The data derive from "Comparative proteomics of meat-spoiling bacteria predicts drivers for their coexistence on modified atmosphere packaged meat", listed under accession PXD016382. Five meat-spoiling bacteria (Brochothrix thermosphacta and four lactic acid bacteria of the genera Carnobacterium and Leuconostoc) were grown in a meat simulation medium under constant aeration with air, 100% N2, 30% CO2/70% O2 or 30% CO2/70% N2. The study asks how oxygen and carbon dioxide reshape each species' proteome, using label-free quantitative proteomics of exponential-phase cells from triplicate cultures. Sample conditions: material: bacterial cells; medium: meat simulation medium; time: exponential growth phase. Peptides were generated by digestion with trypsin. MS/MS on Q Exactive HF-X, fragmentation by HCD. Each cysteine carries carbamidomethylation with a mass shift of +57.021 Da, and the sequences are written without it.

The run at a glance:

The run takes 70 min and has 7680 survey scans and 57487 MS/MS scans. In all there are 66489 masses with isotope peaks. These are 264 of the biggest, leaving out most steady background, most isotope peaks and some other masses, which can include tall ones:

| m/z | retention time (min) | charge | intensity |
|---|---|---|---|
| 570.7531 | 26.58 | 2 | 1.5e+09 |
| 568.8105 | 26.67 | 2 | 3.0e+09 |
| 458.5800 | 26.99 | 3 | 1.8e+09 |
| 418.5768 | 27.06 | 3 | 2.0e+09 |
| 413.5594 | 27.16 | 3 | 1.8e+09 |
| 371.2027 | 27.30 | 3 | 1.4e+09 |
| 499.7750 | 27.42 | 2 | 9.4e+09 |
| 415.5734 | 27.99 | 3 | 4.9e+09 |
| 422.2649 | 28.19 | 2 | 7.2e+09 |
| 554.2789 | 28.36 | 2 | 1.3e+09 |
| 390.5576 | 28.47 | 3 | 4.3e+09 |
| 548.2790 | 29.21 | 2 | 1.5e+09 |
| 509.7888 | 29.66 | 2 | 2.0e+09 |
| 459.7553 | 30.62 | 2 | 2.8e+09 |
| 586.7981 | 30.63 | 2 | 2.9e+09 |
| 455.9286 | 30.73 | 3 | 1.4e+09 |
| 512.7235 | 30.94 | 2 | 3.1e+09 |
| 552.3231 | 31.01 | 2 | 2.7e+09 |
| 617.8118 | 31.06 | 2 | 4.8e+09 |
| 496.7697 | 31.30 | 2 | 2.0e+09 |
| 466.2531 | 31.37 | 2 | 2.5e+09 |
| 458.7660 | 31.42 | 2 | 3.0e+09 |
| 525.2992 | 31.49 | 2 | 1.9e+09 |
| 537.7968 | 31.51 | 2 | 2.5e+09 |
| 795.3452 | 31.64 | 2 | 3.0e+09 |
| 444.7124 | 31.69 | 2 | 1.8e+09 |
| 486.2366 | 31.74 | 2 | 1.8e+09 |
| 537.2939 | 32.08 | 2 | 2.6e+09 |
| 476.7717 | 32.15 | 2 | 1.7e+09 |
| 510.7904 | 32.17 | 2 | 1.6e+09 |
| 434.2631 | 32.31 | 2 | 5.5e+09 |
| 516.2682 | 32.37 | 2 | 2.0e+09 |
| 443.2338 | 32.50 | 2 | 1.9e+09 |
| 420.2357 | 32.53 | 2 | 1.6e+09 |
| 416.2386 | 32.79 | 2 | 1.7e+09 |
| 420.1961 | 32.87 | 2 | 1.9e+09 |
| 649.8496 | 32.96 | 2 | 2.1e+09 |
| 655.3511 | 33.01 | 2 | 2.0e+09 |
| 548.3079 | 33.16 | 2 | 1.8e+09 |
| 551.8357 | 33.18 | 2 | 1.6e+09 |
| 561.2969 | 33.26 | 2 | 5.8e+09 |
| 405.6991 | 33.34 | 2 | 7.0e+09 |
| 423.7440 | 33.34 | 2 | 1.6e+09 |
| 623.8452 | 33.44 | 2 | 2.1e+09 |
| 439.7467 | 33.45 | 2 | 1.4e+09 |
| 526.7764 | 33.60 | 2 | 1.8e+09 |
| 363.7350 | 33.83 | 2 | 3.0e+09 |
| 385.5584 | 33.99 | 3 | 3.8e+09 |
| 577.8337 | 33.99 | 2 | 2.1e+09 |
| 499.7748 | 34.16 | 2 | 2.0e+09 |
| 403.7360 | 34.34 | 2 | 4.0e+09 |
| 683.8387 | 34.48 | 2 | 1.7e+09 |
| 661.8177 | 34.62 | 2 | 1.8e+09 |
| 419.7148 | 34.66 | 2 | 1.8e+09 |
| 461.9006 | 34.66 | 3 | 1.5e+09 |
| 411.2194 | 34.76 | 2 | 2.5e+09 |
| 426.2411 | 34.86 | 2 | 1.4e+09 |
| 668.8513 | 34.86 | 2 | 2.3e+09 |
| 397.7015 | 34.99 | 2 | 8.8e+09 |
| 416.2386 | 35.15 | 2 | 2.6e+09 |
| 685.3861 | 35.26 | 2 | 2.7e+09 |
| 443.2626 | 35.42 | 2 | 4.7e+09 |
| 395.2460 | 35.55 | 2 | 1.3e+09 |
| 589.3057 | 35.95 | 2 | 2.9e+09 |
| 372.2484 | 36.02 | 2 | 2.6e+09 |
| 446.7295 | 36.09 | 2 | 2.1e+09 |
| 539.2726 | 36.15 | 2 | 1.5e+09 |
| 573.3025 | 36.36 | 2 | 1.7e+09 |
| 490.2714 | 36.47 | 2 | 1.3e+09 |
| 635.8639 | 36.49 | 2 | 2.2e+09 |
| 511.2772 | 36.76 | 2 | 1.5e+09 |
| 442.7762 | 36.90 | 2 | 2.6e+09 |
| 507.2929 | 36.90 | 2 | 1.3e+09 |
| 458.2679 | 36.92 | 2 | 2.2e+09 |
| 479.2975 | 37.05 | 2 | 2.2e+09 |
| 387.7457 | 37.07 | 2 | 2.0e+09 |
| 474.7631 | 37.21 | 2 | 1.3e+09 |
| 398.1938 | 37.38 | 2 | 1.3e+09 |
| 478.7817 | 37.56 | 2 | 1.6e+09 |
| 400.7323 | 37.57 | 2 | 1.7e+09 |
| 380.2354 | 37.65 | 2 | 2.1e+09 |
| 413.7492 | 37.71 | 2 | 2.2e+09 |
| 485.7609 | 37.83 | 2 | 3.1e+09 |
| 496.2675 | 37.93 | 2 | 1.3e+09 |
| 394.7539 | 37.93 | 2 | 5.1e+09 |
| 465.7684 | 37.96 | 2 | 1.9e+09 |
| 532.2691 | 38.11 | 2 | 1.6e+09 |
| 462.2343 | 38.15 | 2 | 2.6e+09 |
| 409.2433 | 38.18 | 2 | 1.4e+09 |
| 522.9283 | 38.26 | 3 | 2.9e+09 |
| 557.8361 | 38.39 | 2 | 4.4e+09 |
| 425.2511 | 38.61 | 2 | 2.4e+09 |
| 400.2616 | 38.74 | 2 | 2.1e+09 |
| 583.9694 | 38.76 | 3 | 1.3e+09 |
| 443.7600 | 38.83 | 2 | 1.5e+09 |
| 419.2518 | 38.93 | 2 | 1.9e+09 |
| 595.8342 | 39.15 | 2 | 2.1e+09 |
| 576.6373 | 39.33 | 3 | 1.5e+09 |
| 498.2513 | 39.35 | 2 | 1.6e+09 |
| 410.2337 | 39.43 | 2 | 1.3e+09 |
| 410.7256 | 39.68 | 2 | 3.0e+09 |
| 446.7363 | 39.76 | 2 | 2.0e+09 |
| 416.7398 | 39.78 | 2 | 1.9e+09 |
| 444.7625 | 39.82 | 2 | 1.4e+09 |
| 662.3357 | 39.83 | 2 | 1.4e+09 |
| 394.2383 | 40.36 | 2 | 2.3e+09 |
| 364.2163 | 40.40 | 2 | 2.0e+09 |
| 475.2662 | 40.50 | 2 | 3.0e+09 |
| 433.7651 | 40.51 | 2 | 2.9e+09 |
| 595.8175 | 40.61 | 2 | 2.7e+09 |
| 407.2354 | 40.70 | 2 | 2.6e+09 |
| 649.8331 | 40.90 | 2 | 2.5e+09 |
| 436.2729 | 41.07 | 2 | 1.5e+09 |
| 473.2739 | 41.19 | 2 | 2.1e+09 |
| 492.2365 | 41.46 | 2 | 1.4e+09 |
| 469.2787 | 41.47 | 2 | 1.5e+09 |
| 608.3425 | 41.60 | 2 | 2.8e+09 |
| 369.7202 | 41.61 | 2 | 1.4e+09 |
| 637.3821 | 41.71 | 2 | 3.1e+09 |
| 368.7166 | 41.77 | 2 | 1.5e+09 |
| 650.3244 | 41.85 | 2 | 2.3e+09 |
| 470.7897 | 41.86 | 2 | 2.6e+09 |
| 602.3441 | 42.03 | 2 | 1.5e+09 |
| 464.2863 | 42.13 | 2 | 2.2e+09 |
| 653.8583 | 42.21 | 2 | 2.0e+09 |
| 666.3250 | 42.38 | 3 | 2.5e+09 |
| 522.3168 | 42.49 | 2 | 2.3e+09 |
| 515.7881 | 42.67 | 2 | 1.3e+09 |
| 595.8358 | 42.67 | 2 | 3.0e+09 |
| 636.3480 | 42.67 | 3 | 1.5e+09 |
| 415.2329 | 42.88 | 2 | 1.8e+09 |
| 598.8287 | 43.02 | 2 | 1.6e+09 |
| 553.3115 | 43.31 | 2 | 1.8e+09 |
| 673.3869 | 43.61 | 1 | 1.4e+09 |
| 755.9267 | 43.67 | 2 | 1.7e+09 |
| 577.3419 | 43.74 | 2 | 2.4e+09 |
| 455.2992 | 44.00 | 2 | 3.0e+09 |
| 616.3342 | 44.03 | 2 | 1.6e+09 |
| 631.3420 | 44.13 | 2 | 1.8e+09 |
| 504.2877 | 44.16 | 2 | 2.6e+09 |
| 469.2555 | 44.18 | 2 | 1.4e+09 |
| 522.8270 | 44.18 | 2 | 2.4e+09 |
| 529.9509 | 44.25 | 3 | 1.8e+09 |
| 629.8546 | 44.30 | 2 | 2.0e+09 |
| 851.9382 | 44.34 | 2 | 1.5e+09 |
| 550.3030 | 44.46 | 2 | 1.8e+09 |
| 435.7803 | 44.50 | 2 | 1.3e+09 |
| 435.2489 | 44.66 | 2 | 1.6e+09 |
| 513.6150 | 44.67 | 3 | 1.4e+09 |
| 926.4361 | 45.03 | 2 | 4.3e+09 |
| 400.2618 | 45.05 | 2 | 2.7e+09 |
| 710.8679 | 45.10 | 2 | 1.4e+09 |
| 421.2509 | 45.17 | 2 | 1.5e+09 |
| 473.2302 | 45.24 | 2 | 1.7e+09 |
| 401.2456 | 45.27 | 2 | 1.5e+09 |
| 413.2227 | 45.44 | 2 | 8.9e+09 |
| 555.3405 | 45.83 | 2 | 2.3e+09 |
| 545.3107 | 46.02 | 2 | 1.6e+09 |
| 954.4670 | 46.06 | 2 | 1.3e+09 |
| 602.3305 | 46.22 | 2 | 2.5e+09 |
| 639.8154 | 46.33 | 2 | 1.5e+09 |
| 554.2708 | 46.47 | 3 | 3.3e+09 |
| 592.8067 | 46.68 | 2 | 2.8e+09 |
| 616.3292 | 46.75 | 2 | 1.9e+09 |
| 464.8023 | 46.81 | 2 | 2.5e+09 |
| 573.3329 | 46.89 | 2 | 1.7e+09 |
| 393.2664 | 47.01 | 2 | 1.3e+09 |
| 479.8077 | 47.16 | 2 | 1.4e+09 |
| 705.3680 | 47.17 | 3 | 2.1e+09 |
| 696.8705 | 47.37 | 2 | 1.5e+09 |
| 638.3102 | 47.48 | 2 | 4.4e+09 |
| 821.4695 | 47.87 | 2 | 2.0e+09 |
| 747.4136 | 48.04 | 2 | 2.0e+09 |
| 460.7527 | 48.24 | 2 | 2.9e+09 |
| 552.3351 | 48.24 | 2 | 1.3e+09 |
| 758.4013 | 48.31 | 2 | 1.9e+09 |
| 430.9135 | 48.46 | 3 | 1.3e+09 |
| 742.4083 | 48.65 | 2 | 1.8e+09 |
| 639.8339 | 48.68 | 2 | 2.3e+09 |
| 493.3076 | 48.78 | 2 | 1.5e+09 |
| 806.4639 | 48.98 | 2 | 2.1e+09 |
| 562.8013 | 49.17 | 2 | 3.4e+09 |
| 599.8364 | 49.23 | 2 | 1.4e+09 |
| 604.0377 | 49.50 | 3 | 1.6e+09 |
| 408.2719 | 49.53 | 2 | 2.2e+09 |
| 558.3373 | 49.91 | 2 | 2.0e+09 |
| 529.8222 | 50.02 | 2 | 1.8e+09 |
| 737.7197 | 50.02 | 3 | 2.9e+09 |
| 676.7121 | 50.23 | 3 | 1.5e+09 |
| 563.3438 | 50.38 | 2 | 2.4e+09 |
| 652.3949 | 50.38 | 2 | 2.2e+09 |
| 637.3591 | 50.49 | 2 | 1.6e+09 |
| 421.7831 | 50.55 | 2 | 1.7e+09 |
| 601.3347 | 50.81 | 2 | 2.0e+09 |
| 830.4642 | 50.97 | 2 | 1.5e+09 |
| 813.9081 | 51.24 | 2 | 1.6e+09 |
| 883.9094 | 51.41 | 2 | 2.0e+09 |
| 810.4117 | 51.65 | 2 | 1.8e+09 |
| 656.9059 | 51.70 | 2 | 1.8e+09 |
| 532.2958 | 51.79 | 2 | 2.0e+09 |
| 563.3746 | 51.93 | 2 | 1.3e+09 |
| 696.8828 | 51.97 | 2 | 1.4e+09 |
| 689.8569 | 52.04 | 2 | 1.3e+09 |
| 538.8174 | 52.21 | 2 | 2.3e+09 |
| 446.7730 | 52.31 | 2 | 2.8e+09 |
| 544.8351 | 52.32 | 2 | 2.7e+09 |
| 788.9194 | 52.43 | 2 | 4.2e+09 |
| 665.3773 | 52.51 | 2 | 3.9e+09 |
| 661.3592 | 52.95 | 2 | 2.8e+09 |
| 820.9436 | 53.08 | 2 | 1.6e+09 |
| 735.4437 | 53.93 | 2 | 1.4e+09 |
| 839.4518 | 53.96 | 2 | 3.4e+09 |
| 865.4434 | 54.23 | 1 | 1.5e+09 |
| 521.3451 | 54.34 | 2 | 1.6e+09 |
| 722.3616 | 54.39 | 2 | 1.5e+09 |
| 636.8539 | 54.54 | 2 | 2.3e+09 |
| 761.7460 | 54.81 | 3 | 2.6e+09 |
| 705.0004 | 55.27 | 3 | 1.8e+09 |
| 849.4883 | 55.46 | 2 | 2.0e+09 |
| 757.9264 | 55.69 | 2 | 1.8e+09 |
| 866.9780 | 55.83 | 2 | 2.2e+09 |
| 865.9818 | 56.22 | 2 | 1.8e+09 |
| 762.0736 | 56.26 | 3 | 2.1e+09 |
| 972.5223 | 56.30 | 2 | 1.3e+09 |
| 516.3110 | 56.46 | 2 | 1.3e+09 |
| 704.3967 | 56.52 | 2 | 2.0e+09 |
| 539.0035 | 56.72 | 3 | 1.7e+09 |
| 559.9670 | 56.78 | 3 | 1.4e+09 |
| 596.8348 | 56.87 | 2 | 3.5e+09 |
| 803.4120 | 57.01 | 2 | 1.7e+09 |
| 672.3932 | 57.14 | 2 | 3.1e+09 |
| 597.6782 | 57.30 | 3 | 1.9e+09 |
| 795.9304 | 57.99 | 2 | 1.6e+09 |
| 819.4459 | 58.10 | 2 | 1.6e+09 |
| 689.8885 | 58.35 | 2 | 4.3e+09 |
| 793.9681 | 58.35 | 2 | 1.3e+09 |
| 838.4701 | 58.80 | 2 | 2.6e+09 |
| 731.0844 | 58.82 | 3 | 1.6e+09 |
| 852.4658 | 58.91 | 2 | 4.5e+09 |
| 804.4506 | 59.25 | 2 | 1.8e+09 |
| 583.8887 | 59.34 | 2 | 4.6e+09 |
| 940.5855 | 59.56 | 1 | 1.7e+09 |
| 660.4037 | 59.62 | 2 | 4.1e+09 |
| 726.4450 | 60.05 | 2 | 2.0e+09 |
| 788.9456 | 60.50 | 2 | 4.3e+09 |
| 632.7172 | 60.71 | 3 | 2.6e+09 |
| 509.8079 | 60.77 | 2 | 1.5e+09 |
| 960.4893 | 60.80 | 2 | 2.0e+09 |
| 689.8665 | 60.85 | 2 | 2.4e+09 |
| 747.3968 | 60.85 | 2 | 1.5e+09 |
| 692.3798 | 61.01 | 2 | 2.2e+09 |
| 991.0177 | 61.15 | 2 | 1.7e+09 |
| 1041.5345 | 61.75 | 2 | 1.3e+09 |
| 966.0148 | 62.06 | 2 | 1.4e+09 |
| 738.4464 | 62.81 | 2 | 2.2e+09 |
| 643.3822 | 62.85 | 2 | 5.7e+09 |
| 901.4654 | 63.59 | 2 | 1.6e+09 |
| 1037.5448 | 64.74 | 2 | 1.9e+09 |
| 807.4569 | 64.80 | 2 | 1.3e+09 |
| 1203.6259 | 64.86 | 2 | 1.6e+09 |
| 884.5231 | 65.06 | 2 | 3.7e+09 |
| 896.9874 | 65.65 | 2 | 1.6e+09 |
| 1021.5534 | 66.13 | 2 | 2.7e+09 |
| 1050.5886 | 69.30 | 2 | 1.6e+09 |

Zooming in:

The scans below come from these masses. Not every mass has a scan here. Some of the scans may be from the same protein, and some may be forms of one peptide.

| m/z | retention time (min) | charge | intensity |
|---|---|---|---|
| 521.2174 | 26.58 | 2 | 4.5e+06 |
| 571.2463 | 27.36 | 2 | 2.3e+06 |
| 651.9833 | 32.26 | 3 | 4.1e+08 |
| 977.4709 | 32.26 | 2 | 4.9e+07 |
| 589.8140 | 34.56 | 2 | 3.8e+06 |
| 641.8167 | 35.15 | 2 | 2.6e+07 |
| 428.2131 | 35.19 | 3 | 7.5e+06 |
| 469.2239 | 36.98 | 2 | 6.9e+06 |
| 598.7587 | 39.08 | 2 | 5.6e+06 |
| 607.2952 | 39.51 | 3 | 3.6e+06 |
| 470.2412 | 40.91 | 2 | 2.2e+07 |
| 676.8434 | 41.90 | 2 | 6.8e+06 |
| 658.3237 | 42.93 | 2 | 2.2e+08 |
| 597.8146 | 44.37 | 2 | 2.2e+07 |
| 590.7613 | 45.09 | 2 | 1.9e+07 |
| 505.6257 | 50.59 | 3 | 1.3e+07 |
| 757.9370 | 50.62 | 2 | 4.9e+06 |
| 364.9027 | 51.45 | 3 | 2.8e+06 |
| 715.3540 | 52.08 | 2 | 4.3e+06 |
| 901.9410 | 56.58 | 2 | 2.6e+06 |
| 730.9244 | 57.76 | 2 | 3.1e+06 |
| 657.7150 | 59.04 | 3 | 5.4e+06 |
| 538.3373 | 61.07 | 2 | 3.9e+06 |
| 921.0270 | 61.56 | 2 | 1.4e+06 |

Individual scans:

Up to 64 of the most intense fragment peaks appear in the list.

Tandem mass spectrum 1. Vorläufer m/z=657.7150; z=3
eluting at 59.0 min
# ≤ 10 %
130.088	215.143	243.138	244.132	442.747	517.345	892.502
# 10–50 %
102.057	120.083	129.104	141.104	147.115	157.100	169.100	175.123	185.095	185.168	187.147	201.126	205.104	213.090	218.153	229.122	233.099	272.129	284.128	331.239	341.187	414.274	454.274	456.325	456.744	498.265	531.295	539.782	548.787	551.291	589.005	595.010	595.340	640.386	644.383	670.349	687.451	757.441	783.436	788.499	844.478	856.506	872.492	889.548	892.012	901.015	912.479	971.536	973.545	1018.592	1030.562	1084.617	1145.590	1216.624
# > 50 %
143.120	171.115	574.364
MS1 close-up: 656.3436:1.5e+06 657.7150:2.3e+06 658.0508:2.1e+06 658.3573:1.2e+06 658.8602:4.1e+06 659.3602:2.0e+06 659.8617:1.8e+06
Fragment ions: [(102.06, "imm(E)"), (129.10, "y1-H2O"), (130.09, "y1-NH3"), (143.12, "a2"), (147.12, "y1"), (171.12, "b2"), (201.13, "y2-NH3"), (218.15, "y2"), (244.13, "GSV internal"), (284.13, "APD internal"), (331.24, "y3"), (341.19, "PDK internal"), (454.27, "PDKL internal"), (517.35, "y5"), (574.36, "y6"), (670.35, "PDKLTD internal"), (687.45, "y7"), (788.50, "y8"), (889.55, "y9"), (892.01, "y17-H2O++"), (892.50, "y17-NH3++"), (901.02, "y17++"), (1018.59, "y10")]
Candidates, best first:
#1 VAPDKLTDLETTIGSVIAK, probability 0.99

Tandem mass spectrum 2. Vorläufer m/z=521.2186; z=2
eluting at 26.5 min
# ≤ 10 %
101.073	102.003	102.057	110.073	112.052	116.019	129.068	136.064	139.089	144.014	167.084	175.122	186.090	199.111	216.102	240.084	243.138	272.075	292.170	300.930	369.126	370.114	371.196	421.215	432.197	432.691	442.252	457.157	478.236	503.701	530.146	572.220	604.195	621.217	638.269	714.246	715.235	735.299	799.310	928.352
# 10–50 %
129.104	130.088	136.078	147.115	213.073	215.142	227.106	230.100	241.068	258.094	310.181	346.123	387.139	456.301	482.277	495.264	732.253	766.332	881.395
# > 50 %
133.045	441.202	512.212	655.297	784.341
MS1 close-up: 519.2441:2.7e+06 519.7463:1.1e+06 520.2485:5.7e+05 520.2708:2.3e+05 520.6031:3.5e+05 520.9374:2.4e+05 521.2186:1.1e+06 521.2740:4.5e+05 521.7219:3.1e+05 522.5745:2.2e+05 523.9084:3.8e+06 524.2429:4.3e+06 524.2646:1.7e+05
Fragment ions: [(101.07, "imm(Q)"), (102.06, "imm(E)"), (129.10, "y1-H2O"), (130.09, "y1-NH3"), (133.05, "a1"), (136.08, "imm(Y)"), (147.12, "y1"), (186.09, "GQ internal"), (199.11, "PE-CO internal"), (227.11, "PE internal"), (230.10, "a2"), (240.08, "b2-H2O"), (258.09, "b2"), (292.17, "y2-H2O"), (310.18, "y2"), (346.12, "CGQ internal"), (369.13, "b3-H2O"), (387.14, "b3"), (421.22, "y3-NH3"), (432.20, "y7-H2O++"), (432.69, "y7-NH3++"), (441.20, "y7++"), (478.24, "y4-NH3"), (495.26, "y4"), (512.21, "precursor-H2O++"), (572.22, "PECGQ internal"), (604.20, "b5"), (638.27, "y5-NH3"), (655.30, "y5"), (714.25, "b6-H2O"), (715.24, "b6-NH3"), (732.25, "b6"), (766.33, "y6-H2O"), (784.34, "y6"), (881.40, "y7")]
Candidates, best first:
#1 CPECGQYK, probability 0.99

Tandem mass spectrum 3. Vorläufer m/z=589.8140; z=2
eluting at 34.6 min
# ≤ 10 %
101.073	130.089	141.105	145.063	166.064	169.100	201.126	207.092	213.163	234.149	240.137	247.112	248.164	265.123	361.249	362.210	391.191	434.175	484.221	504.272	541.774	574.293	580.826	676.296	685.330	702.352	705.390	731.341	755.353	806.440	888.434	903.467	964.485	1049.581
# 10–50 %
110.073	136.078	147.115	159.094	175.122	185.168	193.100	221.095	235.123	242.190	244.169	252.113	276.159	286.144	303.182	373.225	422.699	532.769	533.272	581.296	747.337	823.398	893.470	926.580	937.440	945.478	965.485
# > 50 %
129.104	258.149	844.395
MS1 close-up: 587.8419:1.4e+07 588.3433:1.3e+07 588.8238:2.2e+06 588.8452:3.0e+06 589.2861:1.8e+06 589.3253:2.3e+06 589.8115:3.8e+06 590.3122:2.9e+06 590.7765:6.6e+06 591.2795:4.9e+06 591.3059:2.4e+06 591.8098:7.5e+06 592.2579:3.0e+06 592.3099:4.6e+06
Fragment ions: [(129.10, "y1-H2O"), (130.09, "y1-NH3"), (147.12, "y1"), (242.19, "b2"), (258.15, "y2-H2O"), (276.16, "y2"), (391.19, "y3"), (434.18, "NGFD internal"), (504.27, "y4"), (533.27, "y9++"), (581.30, "precursor-NH3++"), (823.40, "y7"), (903.47, "b8"), (937.44, "y8")]
Candidates, best first:
#1 IKNGFDIDEK, probability 0.99

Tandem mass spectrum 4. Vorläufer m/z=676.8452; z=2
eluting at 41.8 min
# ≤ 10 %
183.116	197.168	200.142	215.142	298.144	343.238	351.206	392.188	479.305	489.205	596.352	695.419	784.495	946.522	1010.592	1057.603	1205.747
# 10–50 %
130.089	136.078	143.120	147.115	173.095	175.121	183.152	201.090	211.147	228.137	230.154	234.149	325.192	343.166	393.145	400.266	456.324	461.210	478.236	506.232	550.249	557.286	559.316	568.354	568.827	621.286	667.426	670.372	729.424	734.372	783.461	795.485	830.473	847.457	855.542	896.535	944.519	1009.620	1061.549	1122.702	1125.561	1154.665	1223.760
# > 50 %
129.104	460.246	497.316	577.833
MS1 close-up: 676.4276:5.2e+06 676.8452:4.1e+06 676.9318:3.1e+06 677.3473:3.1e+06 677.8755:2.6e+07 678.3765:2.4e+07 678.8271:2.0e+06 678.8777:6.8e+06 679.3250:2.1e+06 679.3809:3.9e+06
Fragment ions: [(136.08, "imm(Y)"), (175.12, "y1"), (200.14, "a2"), (228.14, "b2"), (343.17, "b3"), (478.24, "a4"), (489.21, "b4-NH3"), (506.23, "b4"), (550.25, "y4"), (557.29, "y5-CH4SO"), (621.29, "y5"), (670.37, "y6-CH4SO"), (734.37, "y6"), (783.46, "y7-CH4SO"), (847.46, "y7"), (946.52, "y8-CH4SO"), (1061.55, "y9-CH4SO"), (1125.56, "y9")]
Candidates, best first:
#1 LNDYLIANNM[Oxidation]R, probability 0.99
Likely co-fragmented peptide: KTLLTQVAPPGVK (2+, m/z 676.43): y1 147.12, b2 230.15, b3 343.24, b4 456.32, y5 497.32, y6 568.35, y7 667.43, y8 795.49, b8 855.54, y9 896.54, y10 1009.62, y11 1122.70, b12 1205.75, y12 1223.76

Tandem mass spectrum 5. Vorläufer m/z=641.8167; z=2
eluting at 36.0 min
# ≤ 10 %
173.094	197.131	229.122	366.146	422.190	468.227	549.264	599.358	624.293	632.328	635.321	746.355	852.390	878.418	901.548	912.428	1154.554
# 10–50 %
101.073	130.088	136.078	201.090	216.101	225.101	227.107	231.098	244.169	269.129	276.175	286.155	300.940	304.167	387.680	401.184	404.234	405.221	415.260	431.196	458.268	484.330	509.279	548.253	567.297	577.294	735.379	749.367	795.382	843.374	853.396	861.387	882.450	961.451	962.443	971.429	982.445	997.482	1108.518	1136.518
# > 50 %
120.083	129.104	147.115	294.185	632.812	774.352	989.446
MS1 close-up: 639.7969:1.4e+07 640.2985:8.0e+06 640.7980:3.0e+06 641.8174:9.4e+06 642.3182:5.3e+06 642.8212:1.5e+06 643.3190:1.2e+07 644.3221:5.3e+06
Fragment ions: [(101.07, "imm(Q)"), (120.08, "imm(F)"), (129.10, "y1-H2O"), (130.09, "y1-NH3"), (147.12, "y1"), (216.10, "SQ internal"), (227.11, "PE internal"), (269.13, "b2-NH3"), (276.18, "y2-H2O"), (286.16, "b2"), (294.19, "y2"), (387.68, "b6++"), (401.18, "b3"), (404.23, "y3-H2O"), (405.22, "y3-NH3"), (422.19, "b7-H2O++"), (431.20, "b7++"), (509.28, "y4"), (548.25, "b4"), (577.29, "y9++"), (632.81, "precursor-H2O++"), (735.38, "y6"), (746.36, "a6"), (774.35, "b6"), (843.37, "b7-H2O"), (861.39, "b7"), (882.45, "y7"), (961.45, "a8"), (971.43, "b8-H2O"), (989.45, "b8"), (997.48, "y8"), (1108.52, "a9"), (1136.52, "b9")]
Candidates, best first:
#1 ERDFPESQFK, probability 0.99

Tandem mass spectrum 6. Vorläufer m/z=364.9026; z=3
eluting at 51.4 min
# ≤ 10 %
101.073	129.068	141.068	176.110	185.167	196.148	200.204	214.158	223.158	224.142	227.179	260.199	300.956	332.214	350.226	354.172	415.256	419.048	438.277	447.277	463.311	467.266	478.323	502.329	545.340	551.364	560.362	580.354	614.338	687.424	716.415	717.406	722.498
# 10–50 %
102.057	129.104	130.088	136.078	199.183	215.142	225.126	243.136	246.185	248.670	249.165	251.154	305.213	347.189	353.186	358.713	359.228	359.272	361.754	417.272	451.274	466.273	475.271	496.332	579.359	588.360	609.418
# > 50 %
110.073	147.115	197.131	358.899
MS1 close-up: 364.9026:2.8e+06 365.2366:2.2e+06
Fragment ions: [(101.07, "a1"), (102.06, "imm(E)"), (110.07, "imm(H)"), (129.10, "y1-H2O"), (130.09, "y1-NH3"), (147.12, "y1"), (199.18, "LL-CO internal"), (214.16, "a2"), (215.14, "LE-CO internal"), (223.16, "LH-CO internal"), (224.14, "b2-H2O"), (225.13, "b2-NH3"), (227.18, "LL internal"), (243.14, "LE internal"), (246.19, "y2"), (248.67, "y4++"), (251.15, "LH internal"), (305.21, "y5++"), (350.23, "HLV internal"), (353.19, "b3-H2O"), (354.17, "b3-NH3"), (358.71, "b6-H2O++"), (358.90, "precursor-H2O+++"), (359.23, "precursor-NH3+++"), (359.27, "y3"), (361.75, "y6++"), (415.26, "b7-H2O++"), (417.27, "y7-H2O++"), (463.31, "LHLV internal"), (466.27, "b4-H2O"), (478.32, "y4-H2O"), (496.33, "y4"), (579.36, "b5-H2O"), (609.42, "y5"), (716.42, "b6-H2O"), (717.41, "b6-NH3"), (722.50, "y6")]
Candidates, best first:
#1 QLELLHLVK, probability 0.99

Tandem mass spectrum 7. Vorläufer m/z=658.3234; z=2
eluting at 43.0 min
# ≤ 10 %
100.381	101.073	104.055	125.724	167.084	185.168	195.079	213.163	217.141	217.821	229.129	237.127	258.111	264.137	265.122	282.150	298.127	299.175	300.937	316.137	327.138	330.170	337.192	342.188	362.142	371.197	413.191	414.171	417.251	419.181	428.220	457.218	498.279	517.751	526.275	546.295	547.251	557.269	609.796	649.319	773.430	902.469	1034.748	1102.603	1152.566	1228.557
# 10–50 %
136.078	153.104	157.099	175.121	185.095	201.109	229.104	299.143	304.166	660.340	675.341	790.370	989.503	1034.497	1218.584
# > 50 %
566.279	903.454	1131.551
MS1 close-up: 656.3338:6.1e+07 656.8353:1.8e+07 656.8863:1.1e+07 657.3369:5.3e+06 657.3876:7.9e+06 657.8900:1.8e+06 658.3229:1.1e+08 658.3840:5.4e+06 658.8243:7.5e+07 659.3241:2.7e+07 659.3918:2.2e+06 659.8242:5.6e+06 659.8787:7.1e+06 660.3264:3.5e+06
Fragment ions: [(101.07, "imm(Q)"), (136.08, "imm(Y)"), (175.12, "y1"), (299.14, "a2"), (304.17, "y2"), (327.14, "b2"), (330.17, "SEL internal"), (414.17, "b3"), (547.25, "y4"), (649.32, "precursor-H2O++"), (660.34, "y5"), (773.43, "y6"), (902.47, "y7"), (989.50, "y8"), (1152.57, "y9")]
Candidates, best first:
#1 YYSELLQDER, probability 0.99
Likely co-fragmented peptide: PSPMLDEEIER (2+, m/z 658.31): b2 185.10, b3 282.15, b4 413.19, y3 417.25, b5 526.28, y4 546.30, y5 675.34, y6 790.37, y7 903.45, y8 1034.50, y9 1131.55, y10 1218.58

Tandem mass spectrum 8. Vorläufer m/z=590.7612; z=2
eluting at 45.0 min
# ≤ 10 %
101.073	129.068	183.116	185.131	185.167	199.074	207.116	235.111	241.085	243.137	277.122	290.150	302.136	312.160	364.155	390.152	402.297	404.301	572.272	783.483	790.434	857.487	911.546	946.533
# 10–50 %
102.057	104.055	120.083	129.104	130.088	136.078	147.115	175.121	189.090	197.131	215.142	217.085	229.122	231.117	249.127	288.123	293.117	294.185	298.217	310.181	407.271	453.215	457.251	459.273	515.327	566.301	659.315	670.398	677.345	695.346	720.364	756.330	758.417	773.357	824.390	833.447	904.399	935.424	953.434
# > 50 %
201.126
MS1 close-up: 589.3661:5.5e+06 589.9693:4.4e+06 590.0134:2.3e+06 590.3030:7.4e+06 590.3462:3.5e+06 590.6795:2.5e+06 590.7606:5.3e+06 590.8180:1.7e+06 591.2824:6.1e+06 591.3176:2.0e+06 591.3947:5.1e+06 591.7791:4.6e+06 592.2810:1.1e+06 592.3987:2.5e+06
Fragment ions: [(102.06, "a1"), (104.06, "imm(M)"), (120.08, "imm(F)"), (129.10, "y1-H2O"), (130.09, "y1-NH3"), (136.08, "imm(Y)"), (147.12, "y1"), (249.13, "a2"), (277.12, "b2"), (310.18, "y2"), (390.15, "b3-H2O"), (457.25, "y3"), (659.32, "y5"), (756.33, "y6-NH3"), (773.36, "y6"), (904.40, "y7")]
Candidates, best first:
#1 EFMNSDFYK, probability 0.99

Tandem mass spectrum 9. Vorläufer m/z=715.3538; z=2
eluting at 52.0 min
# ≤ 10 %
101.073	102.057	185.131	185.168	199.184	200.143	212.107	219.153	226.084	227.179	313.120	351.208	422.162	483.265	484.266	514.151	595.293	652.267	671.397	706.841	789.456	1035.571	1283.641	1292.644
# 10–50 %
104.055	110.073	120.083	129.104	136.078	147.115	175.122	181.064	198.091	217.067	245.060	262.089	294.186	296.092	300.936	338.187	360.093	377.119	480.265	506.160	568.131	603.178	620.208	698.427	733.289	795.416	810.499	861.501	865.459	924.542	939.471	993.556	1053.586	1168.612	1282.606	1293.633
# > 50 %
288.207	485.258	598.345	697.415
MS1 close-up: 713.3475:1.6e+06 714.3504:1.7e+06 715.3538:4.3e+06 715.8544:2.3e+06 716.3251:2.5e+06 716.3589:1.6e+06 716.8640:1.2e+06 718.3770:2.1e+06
Fragment ions: [(102.06, "imm(E)"), (104.06, "imm(M)"), (120.08, "imm(F)"), (136.08, "imm(Y)"), (175.12, "y1"), (198.09, "b2-CH4SO"), (245.06, "b2-NH3"), (262.09, "b2"), (313.12, "b3-CH4SO"), (338.19, "y2"), (360.09, "b3-NH3"), (377.12, "b3"), (485.26, "y3"), (506.16, "b4"), (598.35, "y4"), (603.18, "b5-NH3"), (620.21, "b5"), (697.42, "y5"), (706.84, "precursor-NH3++"), (733.29, "b6"), (810.50, "y6"), (924.54, "y7"), (1035.57, "y8-H2O"), (1053.59, "y8"), (1168.61, "y9")]
Candidates, best first:
#1 M[Oxidation]NDENIVLFYR, probability 0.99

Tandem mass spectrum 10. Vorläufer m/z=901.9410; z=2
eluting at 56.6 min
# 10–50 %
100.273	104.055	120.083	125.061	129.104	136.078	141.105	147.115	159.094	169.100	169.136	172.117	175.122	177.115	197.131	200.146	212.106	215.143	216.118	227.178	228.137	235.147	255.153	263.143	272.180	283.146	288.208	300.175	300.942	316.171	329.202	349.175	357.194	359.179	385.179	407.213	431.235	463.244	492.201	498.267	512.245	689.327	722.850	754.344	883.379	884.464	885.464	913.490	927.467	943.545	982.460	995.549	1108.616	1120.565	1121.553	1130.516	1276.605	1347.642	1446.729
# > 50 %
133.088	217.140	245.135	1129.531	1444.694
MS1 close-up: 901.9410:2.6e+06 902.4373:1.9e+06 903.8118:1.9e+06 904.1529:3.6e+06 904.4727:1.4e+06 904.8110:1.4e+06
Fragment ions: [(104.06, "imm(M)"), (120.08, "imm(F)"), (129.10, "y1-H2O"), (136.08, "imm(Y)"), (141.11, "PA-CO internal"), (147.12, "y1"), (169.10, "PA internal"), (212.11, "NP internal"), (217.14, "a2"), (228.14, "IN internal"), (245.14, "b2"), (283.15, "NPA internal"), (316.17, "PAF internal"), (349.18, "y3"), (359.18, "b3"), (512.25, "y4"), (722.85, "y12++"), (754.34, "y6"), (982.46, "y8"), (1129.53, "y9"), (1276.61, "y10"), (1347.64, "y11"), (1444.69, "y12")]
Candidates, best first:
#1 MINPAFFVENQYSDK, probability 0.99

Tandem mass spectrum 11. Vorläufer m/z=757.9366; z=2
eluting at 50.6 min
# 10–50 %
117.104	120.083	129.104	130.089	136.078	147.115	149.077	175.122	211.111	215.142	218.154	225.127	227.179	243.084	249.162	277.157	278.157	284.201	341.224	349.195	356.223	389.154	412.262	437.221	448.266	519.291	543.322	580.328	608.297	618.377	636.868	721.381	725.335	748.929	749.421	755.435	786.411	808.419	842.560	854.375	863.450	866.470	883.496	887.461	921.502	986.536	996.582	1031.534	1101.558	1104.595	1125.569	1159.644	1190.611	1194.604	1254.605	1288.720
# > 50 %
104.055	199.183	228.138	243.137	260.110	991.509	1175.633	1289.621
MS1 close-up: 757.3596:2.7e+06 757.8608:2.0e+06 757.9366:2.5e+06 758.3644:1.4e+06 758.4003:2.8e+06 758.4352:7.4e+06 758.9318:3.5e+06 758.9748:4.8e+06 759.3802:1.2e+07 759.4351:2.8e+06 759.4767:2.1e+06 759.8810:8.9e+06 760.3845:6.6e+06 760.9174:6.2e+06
Fragment ions: [(104.06, "imm(M)"), (129.10, "y1-H2O"), (130.09, "y1-NH3"), (136.08, "imm(Y)"), (147.12, "y1"), (215.14, "a2"), (225.13, "b2-H2O"), (243.14, "b2"), (278.16, "y2"), (284.20, "IVA internal"), (349.20, "y3"), (356.22, "b3"), (448.27, "y4"), (519.29, "b4"), (580.33, "y10++"), (618.38, "y6"), (636.87, "y11++"), (748.93, "precursor-H2O++"), (749.42, "precursor-NH3++"), (755.44, "y7"), (866.47, "y8-NH3"), (883.50, "y8"), (996.58, "y9"), (1159.64, "y10")]
Candidates, best first:
#1 ELIYLQHGIVAMK, probability 0.99
Likely co-fragmented peptide: VQIAIQNQAIFDR (2+, m/z 758.43): y1 175.12, b2 228.14, b3 341.22, b4 412.26, y3 437.22, y7 863.45, y8 991.51, y9 1104.60, y10 1175.63, y11 1288.72

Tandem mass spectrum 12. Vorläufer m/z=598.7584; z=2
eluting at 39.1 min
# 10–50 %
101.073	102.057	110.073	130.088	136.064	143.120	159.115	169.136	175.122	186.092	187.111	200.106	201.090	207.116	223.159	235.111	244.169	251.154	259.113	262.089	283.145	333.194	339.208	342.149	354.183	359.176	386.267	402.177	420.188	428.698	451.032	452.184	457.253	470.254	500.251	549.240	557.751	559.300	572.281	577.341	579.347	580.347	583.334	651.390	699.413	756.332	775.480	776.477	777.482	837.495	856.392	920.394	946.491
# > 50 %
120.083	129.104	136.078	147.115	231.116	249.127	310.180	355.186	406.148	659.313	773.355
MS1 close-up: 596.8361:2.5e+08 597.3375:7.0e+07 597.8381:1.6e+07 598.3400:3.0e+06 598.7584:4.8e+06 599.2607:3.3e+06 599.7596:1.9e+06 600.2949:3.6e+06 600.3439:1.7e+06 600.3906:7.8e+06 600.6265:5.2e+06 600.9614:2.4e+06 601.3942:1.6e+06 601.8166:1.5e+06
Compared with scan 8, this peptide measures about 15.99 Da heavier. Recurring here: scan 8's y1, y2, y3, y5 and y6. Moved by the same mass: that scan's y7 to 920.39.
Fragment ions: [(102.06, "a1"), (120.08, "imm(F)"), (129.10, "y1-H2O"), (130.09, "y1-NH3"), (136.08, "imm(Y)"), (147.12, "y1"), (249.13, "a2"), (259.11, "b2-H2O"), (310.18, "y2"), (406.15, "b3-H2O"), (452.18, "y7-NH3++"), (457.25, "y3"), (572.28, "y4"), (659.31, "y5"), (756.33, "y6-NH3"), (773.36, "y6"), (856.39, "y7-CH4SO"), (920.39, "y7")]
Candidates, best first:
#1 EFM[Oxidation]NSDFYK, probability 0.99

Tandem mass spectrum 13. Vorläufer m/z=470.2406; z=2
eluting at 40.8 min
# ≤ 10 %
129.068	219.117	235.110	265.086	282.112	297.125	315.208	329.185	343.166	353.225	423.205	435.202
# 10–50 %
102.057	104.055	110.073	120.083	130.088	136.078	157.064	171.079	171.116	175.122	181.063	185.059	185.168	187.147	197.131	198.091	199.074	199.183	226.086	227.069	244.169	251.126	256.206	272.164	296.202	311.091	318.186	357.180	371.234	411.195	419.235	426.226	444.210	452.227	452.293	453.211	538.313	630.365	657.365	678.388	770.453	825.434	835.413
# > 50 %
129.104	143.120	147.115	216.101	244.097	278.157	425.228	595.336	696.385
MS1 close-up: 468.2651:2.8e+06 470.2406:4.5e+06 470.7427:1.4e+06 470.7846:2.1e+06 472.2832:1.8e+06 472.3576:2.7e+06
Fragment ions: [(102.06, "imm(E)"), (104.06, "imm(M)"), (120.08, "imm(F)"), (129.10, "y1-H2O"), (130.09, "y1-NH3"), (143.12, "GI-CO internal"), (147.12, "y1"), (171.12, "GI internal"), (216.10, "a2"), (226.09, "b2-H2O"), (227.07, "b2-NH3"), (244.10, "b2"), (272.16, "TGI internal"), (278.16, "y2"), (318.19, "GIF internal"), (419.24, "TGIF internal"), (425.23, "y3"), (538.31, "y4"), (595.34, "y5"), (696.39, "y6"), (825.43, "y7")]
Candidates, best first:
#1 NETGIFMK, probability 0.99

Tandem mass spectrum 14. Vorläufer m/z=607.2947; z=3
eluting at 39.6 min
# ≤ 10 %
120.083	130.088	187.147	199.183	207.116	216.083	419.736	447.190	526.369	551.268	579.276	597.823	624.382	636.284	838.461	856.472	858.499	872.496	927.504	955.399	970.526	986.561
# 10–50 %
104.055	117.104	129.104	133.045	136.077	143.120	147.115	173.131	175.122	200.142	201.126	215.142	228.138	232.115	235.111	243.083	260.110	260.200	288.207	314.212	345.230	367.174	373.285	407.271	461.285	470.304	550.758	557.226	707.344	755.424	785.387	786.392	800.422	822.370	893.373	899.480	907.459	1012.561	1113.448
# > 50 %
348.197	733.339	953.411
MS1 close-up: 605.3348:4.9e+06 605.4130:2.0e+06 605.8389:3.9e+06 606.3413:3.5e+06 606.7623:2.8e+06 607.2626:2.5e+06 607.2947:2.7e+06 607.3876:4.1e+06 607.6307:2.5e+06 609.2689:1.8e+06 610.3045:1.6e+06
Fragment ions: [(104.06, "imm(M)"), (129.10, "y1-H2O"), (130.09, "y1-NH3"), (133.05, "imm(C(cam))"), (147.12, "y1"), (367.17, "y7++"), (419.74, "b8-H2O++"), (447.19, "y8++"), (470.30, "b4"), (624.38, "b6"), (636.28, "y6"), (733.34, "y7"), (755.42, "b7"), (838.46, "b8-H2O"), (856.47, "b8"), (893.37, "y8"), (927.50, "b9")]
Candidates, best first:
#1 KLEVPGMTACPNCGASK, probability 0.99

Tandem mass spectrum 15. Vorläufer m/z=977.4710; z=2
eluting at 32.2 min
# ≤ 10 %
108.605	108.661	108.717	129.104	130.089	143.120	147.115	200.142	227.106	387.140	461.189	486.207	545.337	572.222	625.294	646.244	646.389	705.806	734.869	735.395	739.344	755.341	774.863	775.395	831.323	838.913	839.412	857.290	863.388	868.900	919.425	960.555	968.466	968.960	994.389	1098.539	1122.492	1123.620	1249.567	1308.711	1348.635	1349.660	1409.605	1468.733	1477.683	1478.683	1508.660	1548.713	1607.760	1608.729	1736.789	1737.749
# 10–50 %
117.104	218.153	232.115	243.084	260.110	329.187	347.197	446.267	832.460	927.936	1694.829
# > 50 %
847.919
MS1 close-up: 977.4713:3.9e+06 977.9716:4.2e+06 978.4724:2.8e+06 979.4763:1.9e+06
Fragment ions: [(129.10, "y1-H2O"), (130.09, "y1-NH3"), (147.12, "y1"), (200.14, "y2-H2O"), (218.15, "y2"), (227.11, "PE internal"), (232.12, "a2"), (260.11, "b2"), (329.19, "y3-H2O"), (347.20, "y3"), (387.14, "CPE internal"), (446.27, "y4"), (486.21, "b4"), (545.34, "y5"), (572.22, "PECGQ internal"), (646.24, "b5"), (646.39, "y6"), (734.87, "y13++"), (831.32, "b7"), (832.46, "y8"), (838.91, "y15-H2O++"), (839.41, "y15-NH3++"), (847.92, "y15++"), (868.90, "b15++"), (919.43, "y16-NH3++"), (927.94, "y16++"), (960.56, "y9"), (968.47, "precursor-H2O++"), (968.96, "precursor-NH3++"), (994.39, "b8"), (1122.49, "b9"), (1123.62, "y10"), (1308.71, "y12"), (1409.61, "b12"), (1468.73, "y13"), (1508.66, "b13"), (1694.83, "y15"), (1736.79, "b15")]
Candidates, best first:
#1 VCPECGQYKGETVVEAK, probability 0.99

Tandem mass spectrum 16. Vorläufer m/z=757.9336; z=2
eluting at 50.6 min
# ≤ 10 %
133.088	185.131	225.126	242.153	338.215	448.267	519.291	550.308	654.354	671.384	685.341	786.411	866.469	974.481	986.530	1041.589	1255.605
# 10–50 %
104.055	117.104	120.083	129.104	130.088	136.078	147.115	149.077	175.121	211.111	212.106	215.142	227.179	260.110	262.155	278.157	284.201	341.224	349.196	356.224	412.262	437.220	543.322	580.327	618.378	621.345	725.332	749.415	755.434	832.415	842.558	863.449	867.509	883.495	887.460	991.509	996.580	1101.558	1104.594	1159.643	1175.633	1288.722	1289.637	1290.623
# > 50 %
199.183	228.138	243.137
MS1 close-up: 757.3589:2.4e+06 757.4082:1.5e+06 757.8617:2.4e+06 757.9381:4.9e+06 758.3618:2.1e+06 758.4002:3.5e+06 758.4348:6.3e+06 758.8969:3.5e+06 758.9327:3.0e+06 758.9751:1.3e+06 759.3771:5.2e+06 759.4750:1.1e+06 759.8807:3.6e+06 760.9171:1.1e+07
Same precursor as scan 11 and at about the same time. Shared peaks include that scan's y3, y4, y6, y7, y8, y9, y10 and y10++.
Fragment ions: [(104.06, "imm(M)"), (129.10, "y1-H2O"), (130.09, "y1-NH3"), (136.08, "imm(Y)"), (147.12, "y1"), (215.14, "a2"), (225.13, "b2-H2O"), (243.14, "b2"), (278.16, "y2"), (284.20, "IVA internal"), (338.22, "b3-H2O"), (349.20, "y3"), (356.22, "b3"), (448.27, "y4"), (519.29, "b4"), (580.33, "y10++"), (618.38, "y6"), (749.42, "precursor-NH3++"), (755.43, "y7"), (866.47, "y8-NH3"), (883.50, "y8"), (996.58, "y9"), (1159.64, "y10")]
Candidates, best first:
#1 ELIYLQHGIVAMK, probability 0.99
Likely co-fragmented peptide: VQIAIQNQAIFDR (2+, m/z 758.43): y1 175.12, b2 228.14, b3 341.22, b4 412.26, y3 437.22, y4 550.31, y5 621.35, y7 863.45, y8 991.51, y9 1104.59, y10 1175.63, y11 1288.72

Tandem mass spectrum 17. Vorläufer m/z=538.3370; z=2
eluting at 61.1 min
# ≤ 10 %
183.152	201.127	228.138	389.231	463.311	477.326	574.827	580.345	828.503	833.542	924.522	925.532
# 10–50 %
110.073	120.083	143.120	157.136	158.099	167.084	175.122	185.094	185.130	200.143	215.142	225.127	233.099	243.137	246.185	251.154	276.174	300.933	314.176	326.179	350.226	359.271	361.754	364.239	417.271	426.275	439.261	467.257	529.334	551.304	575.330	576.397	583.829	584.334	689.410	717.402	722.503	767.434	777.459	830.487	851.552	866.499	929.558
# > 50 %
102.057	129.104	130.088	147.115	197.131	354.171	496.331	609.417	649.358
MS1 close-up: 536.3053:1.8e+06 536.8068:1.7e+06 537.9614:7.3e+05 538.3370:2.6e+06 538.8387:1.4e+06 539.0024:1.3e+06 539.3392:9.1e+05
Compared with scan 6, this peptide measures about 17.03 Da lighter. Shared peaks include that scan's y1, y2, y3, y4, y5, y6 and y6++.
Fragment ions: [(102.06, "imm(E)"), (110.07, "imm(H)"), (129.10, "y1-H2O"), (130.09, "y1-NH3"), (147.12, "y1"), (197.13, "a2"), (215.14, "LE-CO internal"), (225.13, "b2"), (243.14, "LE internal"), (246.19, "y2"), (251.15, "LH internal"), (326.18, "a3"), (350.23, "HLV internal"), (354.17, "b3"), (359.27, "y3"), (361.75, "y6++"), (364.24, "LLH internal"), (417.27, "y7-H2O++"), (426.28, "y7++"), (439.26, "a4"), (463.31, "LHLV internal"), (467.26, "b4"), (477.33, "LLHL internal"), (496.33, "y4"), (529.33, "precursor-H2O++"), (580.35, "b5"), (609.42, "y5"), (689.41, "a6"), (717.40, "b6"), (722.50, "y6"), (830.49, "b7"), (833.54, "y7-H2O"), (851.55, "y7"), (929.56, "b8")]
Candidates, best first:
#1 [Gln->pyro-Glu]-QLELLHLVK, probability 0.99

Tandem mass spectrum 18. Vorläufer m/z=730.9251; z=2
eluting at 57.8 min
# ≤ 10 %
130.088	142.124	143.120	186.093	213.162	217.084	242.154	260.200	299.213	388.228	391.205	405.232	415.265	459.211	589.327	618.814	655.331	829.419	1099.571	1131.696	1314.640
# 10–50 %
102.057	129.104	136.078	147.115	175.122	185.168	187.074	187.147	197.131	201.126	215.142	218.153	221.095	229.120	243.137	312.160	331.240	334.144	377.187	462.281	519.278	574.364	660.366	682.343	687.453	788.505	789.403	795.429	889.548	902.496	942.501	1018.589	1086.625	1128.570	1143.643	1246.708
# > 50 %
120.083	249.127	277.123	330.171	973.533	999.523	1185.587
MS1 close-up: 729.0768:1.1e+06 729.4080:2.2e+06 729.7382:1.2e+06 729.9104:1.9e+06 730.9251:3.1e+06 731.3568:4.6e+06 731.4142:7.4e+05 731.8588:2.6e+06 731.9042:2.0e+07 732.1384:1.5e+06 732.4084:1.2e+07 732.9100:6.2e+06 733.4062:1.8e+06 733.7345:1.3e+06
Against scan 1, this peptide measures about 510.29 Da lighter. The peaks in common include scan 1's y1, y2, y3, y6, y7, y8, y9 and y10.
Fragment ions: [(102.06, "imm(E)"), (129.10, "y1-H2O"), (130.09, "y1-NH3"), (147.12, "y1"), (187.15, "a2"), (197.13, "b2-H2O"), (201.13, "y2-NH3"), (215.14, "b2"), (218.15, "y2"), (312.16, "b3-H2O"), (330.17, "b3"), (331.24, "y3"), (574.36, "y6"), (687.45, "y7"), (788.51, "y8"), (889.55, "y9"), (1018.59, "y10"), (1246.71, "y12")]
Candidates, best first:
#1 LTDLETTIGSVIAK, probability 0.99
Likely co-fragmented peptide: FEGEGFLYNMVR (2+, m/z 731.36): y1 175.12, b2 277.12, b3 334.14, y3 405.23, y4 519.28, y5 682.34, y6 795.43, y7 942.50, y8 999.52, y9 1128.57, y10 1185.59, y11 1314.64

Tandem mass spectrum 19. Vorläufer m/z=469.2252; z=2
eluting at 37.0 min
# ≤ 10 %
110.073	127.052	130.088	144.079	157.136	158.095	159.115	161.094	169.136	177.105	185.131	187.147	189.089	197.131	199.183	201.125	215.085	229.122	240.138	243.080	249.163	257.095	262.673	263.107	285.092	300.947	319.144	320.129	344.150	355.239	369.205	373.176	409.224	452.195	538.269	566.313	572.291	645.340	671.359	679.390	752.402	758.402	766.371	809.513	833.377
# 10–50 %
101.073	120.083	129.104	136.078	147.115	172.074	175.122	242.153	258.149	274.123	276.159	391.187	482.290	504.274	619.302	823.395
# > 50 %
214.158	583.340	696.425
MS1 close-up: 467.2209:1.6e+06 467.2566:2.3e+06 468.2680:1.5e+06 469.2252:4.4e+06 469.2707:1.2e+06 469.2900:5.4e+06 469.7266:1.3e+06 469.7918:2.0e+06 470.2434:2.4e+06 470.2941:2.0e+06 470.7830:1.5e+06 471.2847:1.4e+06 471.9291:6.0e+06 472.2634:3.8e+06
Against scan 3, this peptide measures about 241.18 Da lighter. Recurring here: that scan's y1, y2, y3, y4 and y7.
Fragment ions: [(120.08, "imm(F)"), (129.10, "y1-H2O"), (130.09, "y1-NH3"), (144.08, "a2"), (147.12, "y1"), (172.07, "b2"), (258.15, "y2-H2O"), (276.16, "y2"), (319.14, "b3"), (320.13, "GFD internal"), (344.15, "DID internal"), (373.18, "y3-H2O"), (391.19, "y3"), (504.27, "y4"), (619.30, "y5"), (766.37, "y6"), (823.40, "y7")]
Candidates, best first:
#1 NGFDIDEK, probability 0.99

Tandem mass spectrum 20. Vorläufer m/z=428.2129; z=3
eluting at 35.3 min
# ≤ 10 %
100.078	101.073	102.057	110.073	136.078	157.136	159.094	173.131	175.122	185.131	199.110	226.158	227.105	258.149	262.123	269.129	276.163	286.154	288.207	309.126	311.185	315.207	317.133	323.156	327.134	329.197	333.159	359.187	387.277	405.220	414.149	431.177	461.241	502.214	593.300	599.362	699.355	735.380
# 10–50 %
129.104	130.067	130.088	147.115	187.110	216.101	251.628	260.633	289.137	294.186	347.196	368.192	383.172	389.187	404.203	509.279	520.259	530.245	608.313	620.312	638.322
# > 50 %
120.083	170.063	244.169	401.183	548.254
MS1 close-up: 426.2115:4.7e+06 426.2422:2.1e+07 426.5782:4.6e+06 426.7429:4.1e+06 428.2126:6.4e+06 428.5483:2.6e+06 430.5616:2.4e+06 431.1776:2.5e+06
Same neutral mass as scan 5, in a different charge state. Shared peaks include that scan's b2, b3, b4, y1, y2, y4 and y6.
Fragment ions: [(101.07, "imm(Q)"), (102.06, "a1"), (120.08, "imm(F)"), (129.10, "y1-H2O"), (130.09, "y1-NH3"), (147.12, "y1"), (199.11, "PE-CO internal"), (216.10, "SQ internal"), (227.11, "PE internal"), (269.13, "b2-NH3"), (286.15, "b2"), (294.19, "y2"), (323.16, "b5++"), (359.19, "y6-H2O++"), (368.19, "y6++"), (383.17, "b3-H2O"), (401.18, "b3"), (405.22, "y3-NH3"), (509.28, "y4"), (520.26, "a4"), (530.25, "b4-H2O"), (548.25, "b4"), (620.31, "y5-H2O"), (638.32, "y5"), (735.38, "y6")]
Candidates, best first:
#1 ERDFPESQFK, probability 0.99

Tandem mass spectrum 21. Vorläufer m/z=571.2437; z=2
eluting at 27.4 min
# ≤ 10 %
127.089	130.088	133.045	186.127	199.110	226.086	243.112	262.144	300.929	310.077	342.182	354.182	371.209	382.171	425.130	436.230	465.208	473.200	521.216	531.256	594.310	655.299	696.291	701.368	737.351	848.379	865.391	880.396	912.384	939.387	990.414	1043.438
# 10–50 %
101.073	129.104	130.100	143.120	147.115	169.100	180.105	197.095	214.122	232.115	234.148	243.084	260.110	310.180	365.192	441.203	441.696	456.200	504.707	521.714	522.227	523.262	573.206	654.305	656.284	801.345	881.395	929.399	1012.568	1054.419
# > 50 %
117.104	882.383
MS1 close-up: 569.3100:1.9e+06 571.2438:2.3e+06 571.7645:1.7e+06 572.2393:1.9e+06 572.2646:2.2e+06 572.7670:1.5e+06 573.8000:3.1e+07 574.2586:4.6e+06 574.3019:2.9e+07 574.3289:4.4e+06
Against scan 15, the neutral mass is about 812.45 Da lighter. The peaks in common include that scan's b2 and y1. Shifted by that mass, divided by the ion's charge: that scan's y13 to 656.28 (y5 here), y15 to 882.38 (y7 here), y15++ to 441.70 (y7++ here), y16++ to 521.71 (y8++ here).
Fragment ions: [(129.10, "y1-H2O"), (130.09, "y1-NH3"), (133.05, "imm(C(cam))"), (147.12, "y1"), (232.12, "a2"), (260.11, "b2"), (310.18, "y2"), (441.70, "y7++"), (521.71, "y8++"), (573.21, "PECGQ[Deamidated] internal"), (656.28, "y5"), (882.38, "y7")]
Candidates, best first:
#1 VCPECGQ[Deamidated]YK, probability 0.90

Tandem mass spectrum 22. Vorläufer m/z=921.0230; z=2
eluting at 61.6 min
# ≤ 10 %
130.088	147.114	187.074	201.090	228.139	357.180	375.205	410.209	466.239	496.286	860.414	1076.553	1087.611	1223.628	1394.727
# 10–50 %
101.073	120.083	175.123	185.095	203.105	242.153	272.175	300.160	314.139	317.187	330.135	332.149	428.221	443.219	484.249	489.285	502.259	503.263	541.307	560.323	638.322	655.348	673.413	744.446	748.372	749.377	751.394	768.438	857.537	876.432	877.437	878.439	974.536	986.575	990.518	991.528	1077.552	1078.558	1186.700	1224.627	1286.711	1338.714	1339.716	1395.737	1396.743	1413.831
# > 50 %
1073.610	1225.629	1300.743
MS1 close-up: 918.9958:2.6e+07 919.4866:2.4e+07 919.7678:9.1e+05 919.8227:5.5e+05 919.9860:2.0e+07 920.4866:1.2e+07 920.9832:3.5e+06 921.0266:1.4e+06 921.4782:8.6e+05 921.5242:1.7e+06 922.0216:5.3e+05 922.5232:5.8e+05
Fragment ions: [(101.07, "imm(Q)"), (175.12, "y1"), (187.07, "b2"), (228.14, "LN internal"), (242.15, "LQ internal"), (300.16, "b3"), (357.18, "DLQ internal"), (410.21, "b4-H2O"), (428.22, "b4"), (489.29, "y4"), (541.31, "b5"), (560.32, "y5"), (638.32, "b6-NH3"), (655.35, "b6"), (673.41, "y6"), (744.45, "y7"), (768.44, "b7"), (857.54, "y8"), (986.58, "y9"), (1073.61, "y10"), (1186.70, "y11"), (1300.74, "y12"), (1413.83, "y13")]
Candidates, best first:
#1 ADLQLNISELAIASNLR, probability 0.99
Likely co-fragmented peptide: TTELGIFSIQPFEAER (2+, m/z 919.49): b2 203.11, b3 332.15, y3 375.21, b5 502.26, y6 748.37, y7 876.43, y9 1076.55, y10 1223.63

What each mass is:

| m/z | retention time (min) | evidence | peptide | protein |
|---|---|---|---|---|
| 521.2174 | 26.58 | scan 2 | CPECGQYK | rpmF |
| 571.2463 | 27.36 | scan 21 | VCPECGQ[Deamidated]YK | rpmF |
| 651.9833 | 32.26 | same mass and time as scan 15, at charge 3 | VCPECGQYKGETVVEAK | rpmF |
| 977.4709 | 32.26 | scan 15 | VCPECGQYKGETVVEAK | rpmF |
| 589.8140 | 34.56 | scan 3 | IKNGFDIDEK | Uncharacterized protein (A0A291BW23) |
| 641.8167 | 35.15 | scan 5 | ERDFPESQFK | Aldoketomutase (A0A1D2L2M7) |
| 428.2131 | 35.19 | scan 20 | ERDFPESQFK | Aldoketomutase (A0A1D2L2M7) |
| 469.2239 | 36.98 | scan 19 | NGFDIDEK | Uncharacterized protein (A0A291BW23) |
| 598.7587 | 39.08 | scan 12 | EFM[Oxidation]NSDFYK | Uncharacterized protein (A0A291BW23) |
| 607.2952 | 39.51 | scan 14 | KLEVPGMTACPNCGASK | rpmF |
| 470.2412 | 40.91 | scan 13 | NETGIFMK | Uncharacterized protein (A0A291BW23) |
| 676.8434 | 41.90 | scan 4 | LNDYLIANNM[Oxidation]R | Uncharacterized protein (A0A291BW23) |
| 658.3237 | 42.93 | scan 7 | YYSELLQDER | Uncharacterized protein (A0A291BW23) |
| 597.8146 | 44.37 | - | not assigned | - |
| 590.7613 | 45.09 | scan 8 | EFMNSDFYK | Uncharacterized protein (A0A291BW23) |
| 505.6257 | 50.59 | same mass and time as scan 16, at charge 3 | ELIYLQHGIVAMK | Uncharacterized protein (A0A291BW23) |
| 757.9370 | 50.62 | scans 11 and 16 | ELIYLQHGIVAMK | Uncharacterized protein (A0A291BW23) |
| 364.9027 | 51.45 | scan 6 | QLELLHLVK | Hydrolase (A0A291KI02) |
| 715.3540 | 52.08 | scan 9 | M[Oxidation]NDENIVLFYR | Uncharacterized protein (A0A291BW23) |
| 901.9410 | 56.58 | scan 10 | MINPAFFVENQYSDK | Hydrolase (A0A291KI02) |
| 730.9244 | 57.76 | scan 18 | LTDLETTIGSVIAK | Hydrolase (A0A291KI02) |
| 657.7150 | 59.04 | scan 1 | VAPDKLTDLETTIGSVIAK | Hydrolase (A0A291KI02) |
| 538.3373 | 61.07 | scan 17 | [Gln->pyro-Glu]-QLELLHLVK | Hydrolase (A0A291KI02) |
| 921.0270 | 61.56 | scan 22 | ADLQLNISELAIASNLR | Hydrolase (A0A291KI02) |

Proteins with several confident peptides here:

- Scans 1, 6, 10, 17, 18 and 22: 5 peptides of Hydrolase (CNY62_09670, A0A291KI02). These scans cover residues 162-180, 196-212, 270-278 and 545-559 of its 712 residues.
- Scans 2, 14, 15 and 21: 4 peptides of Large ribosomal subunit protein bL32 (rpmF, A0A1D2KPS4). These scans cover residues 21-37 and 42-58 of its 59 residues.
- Scans 3, 4, 7, 8, 9, 11, 12, 13, 16 and 19: 8 peptides of Uncharacterized protein (CNY62_02905, A0A291BW23). These scans cover residues 732-742, 876-888, 910-917, 965-994 and 1099-1108 of its 1141 residues.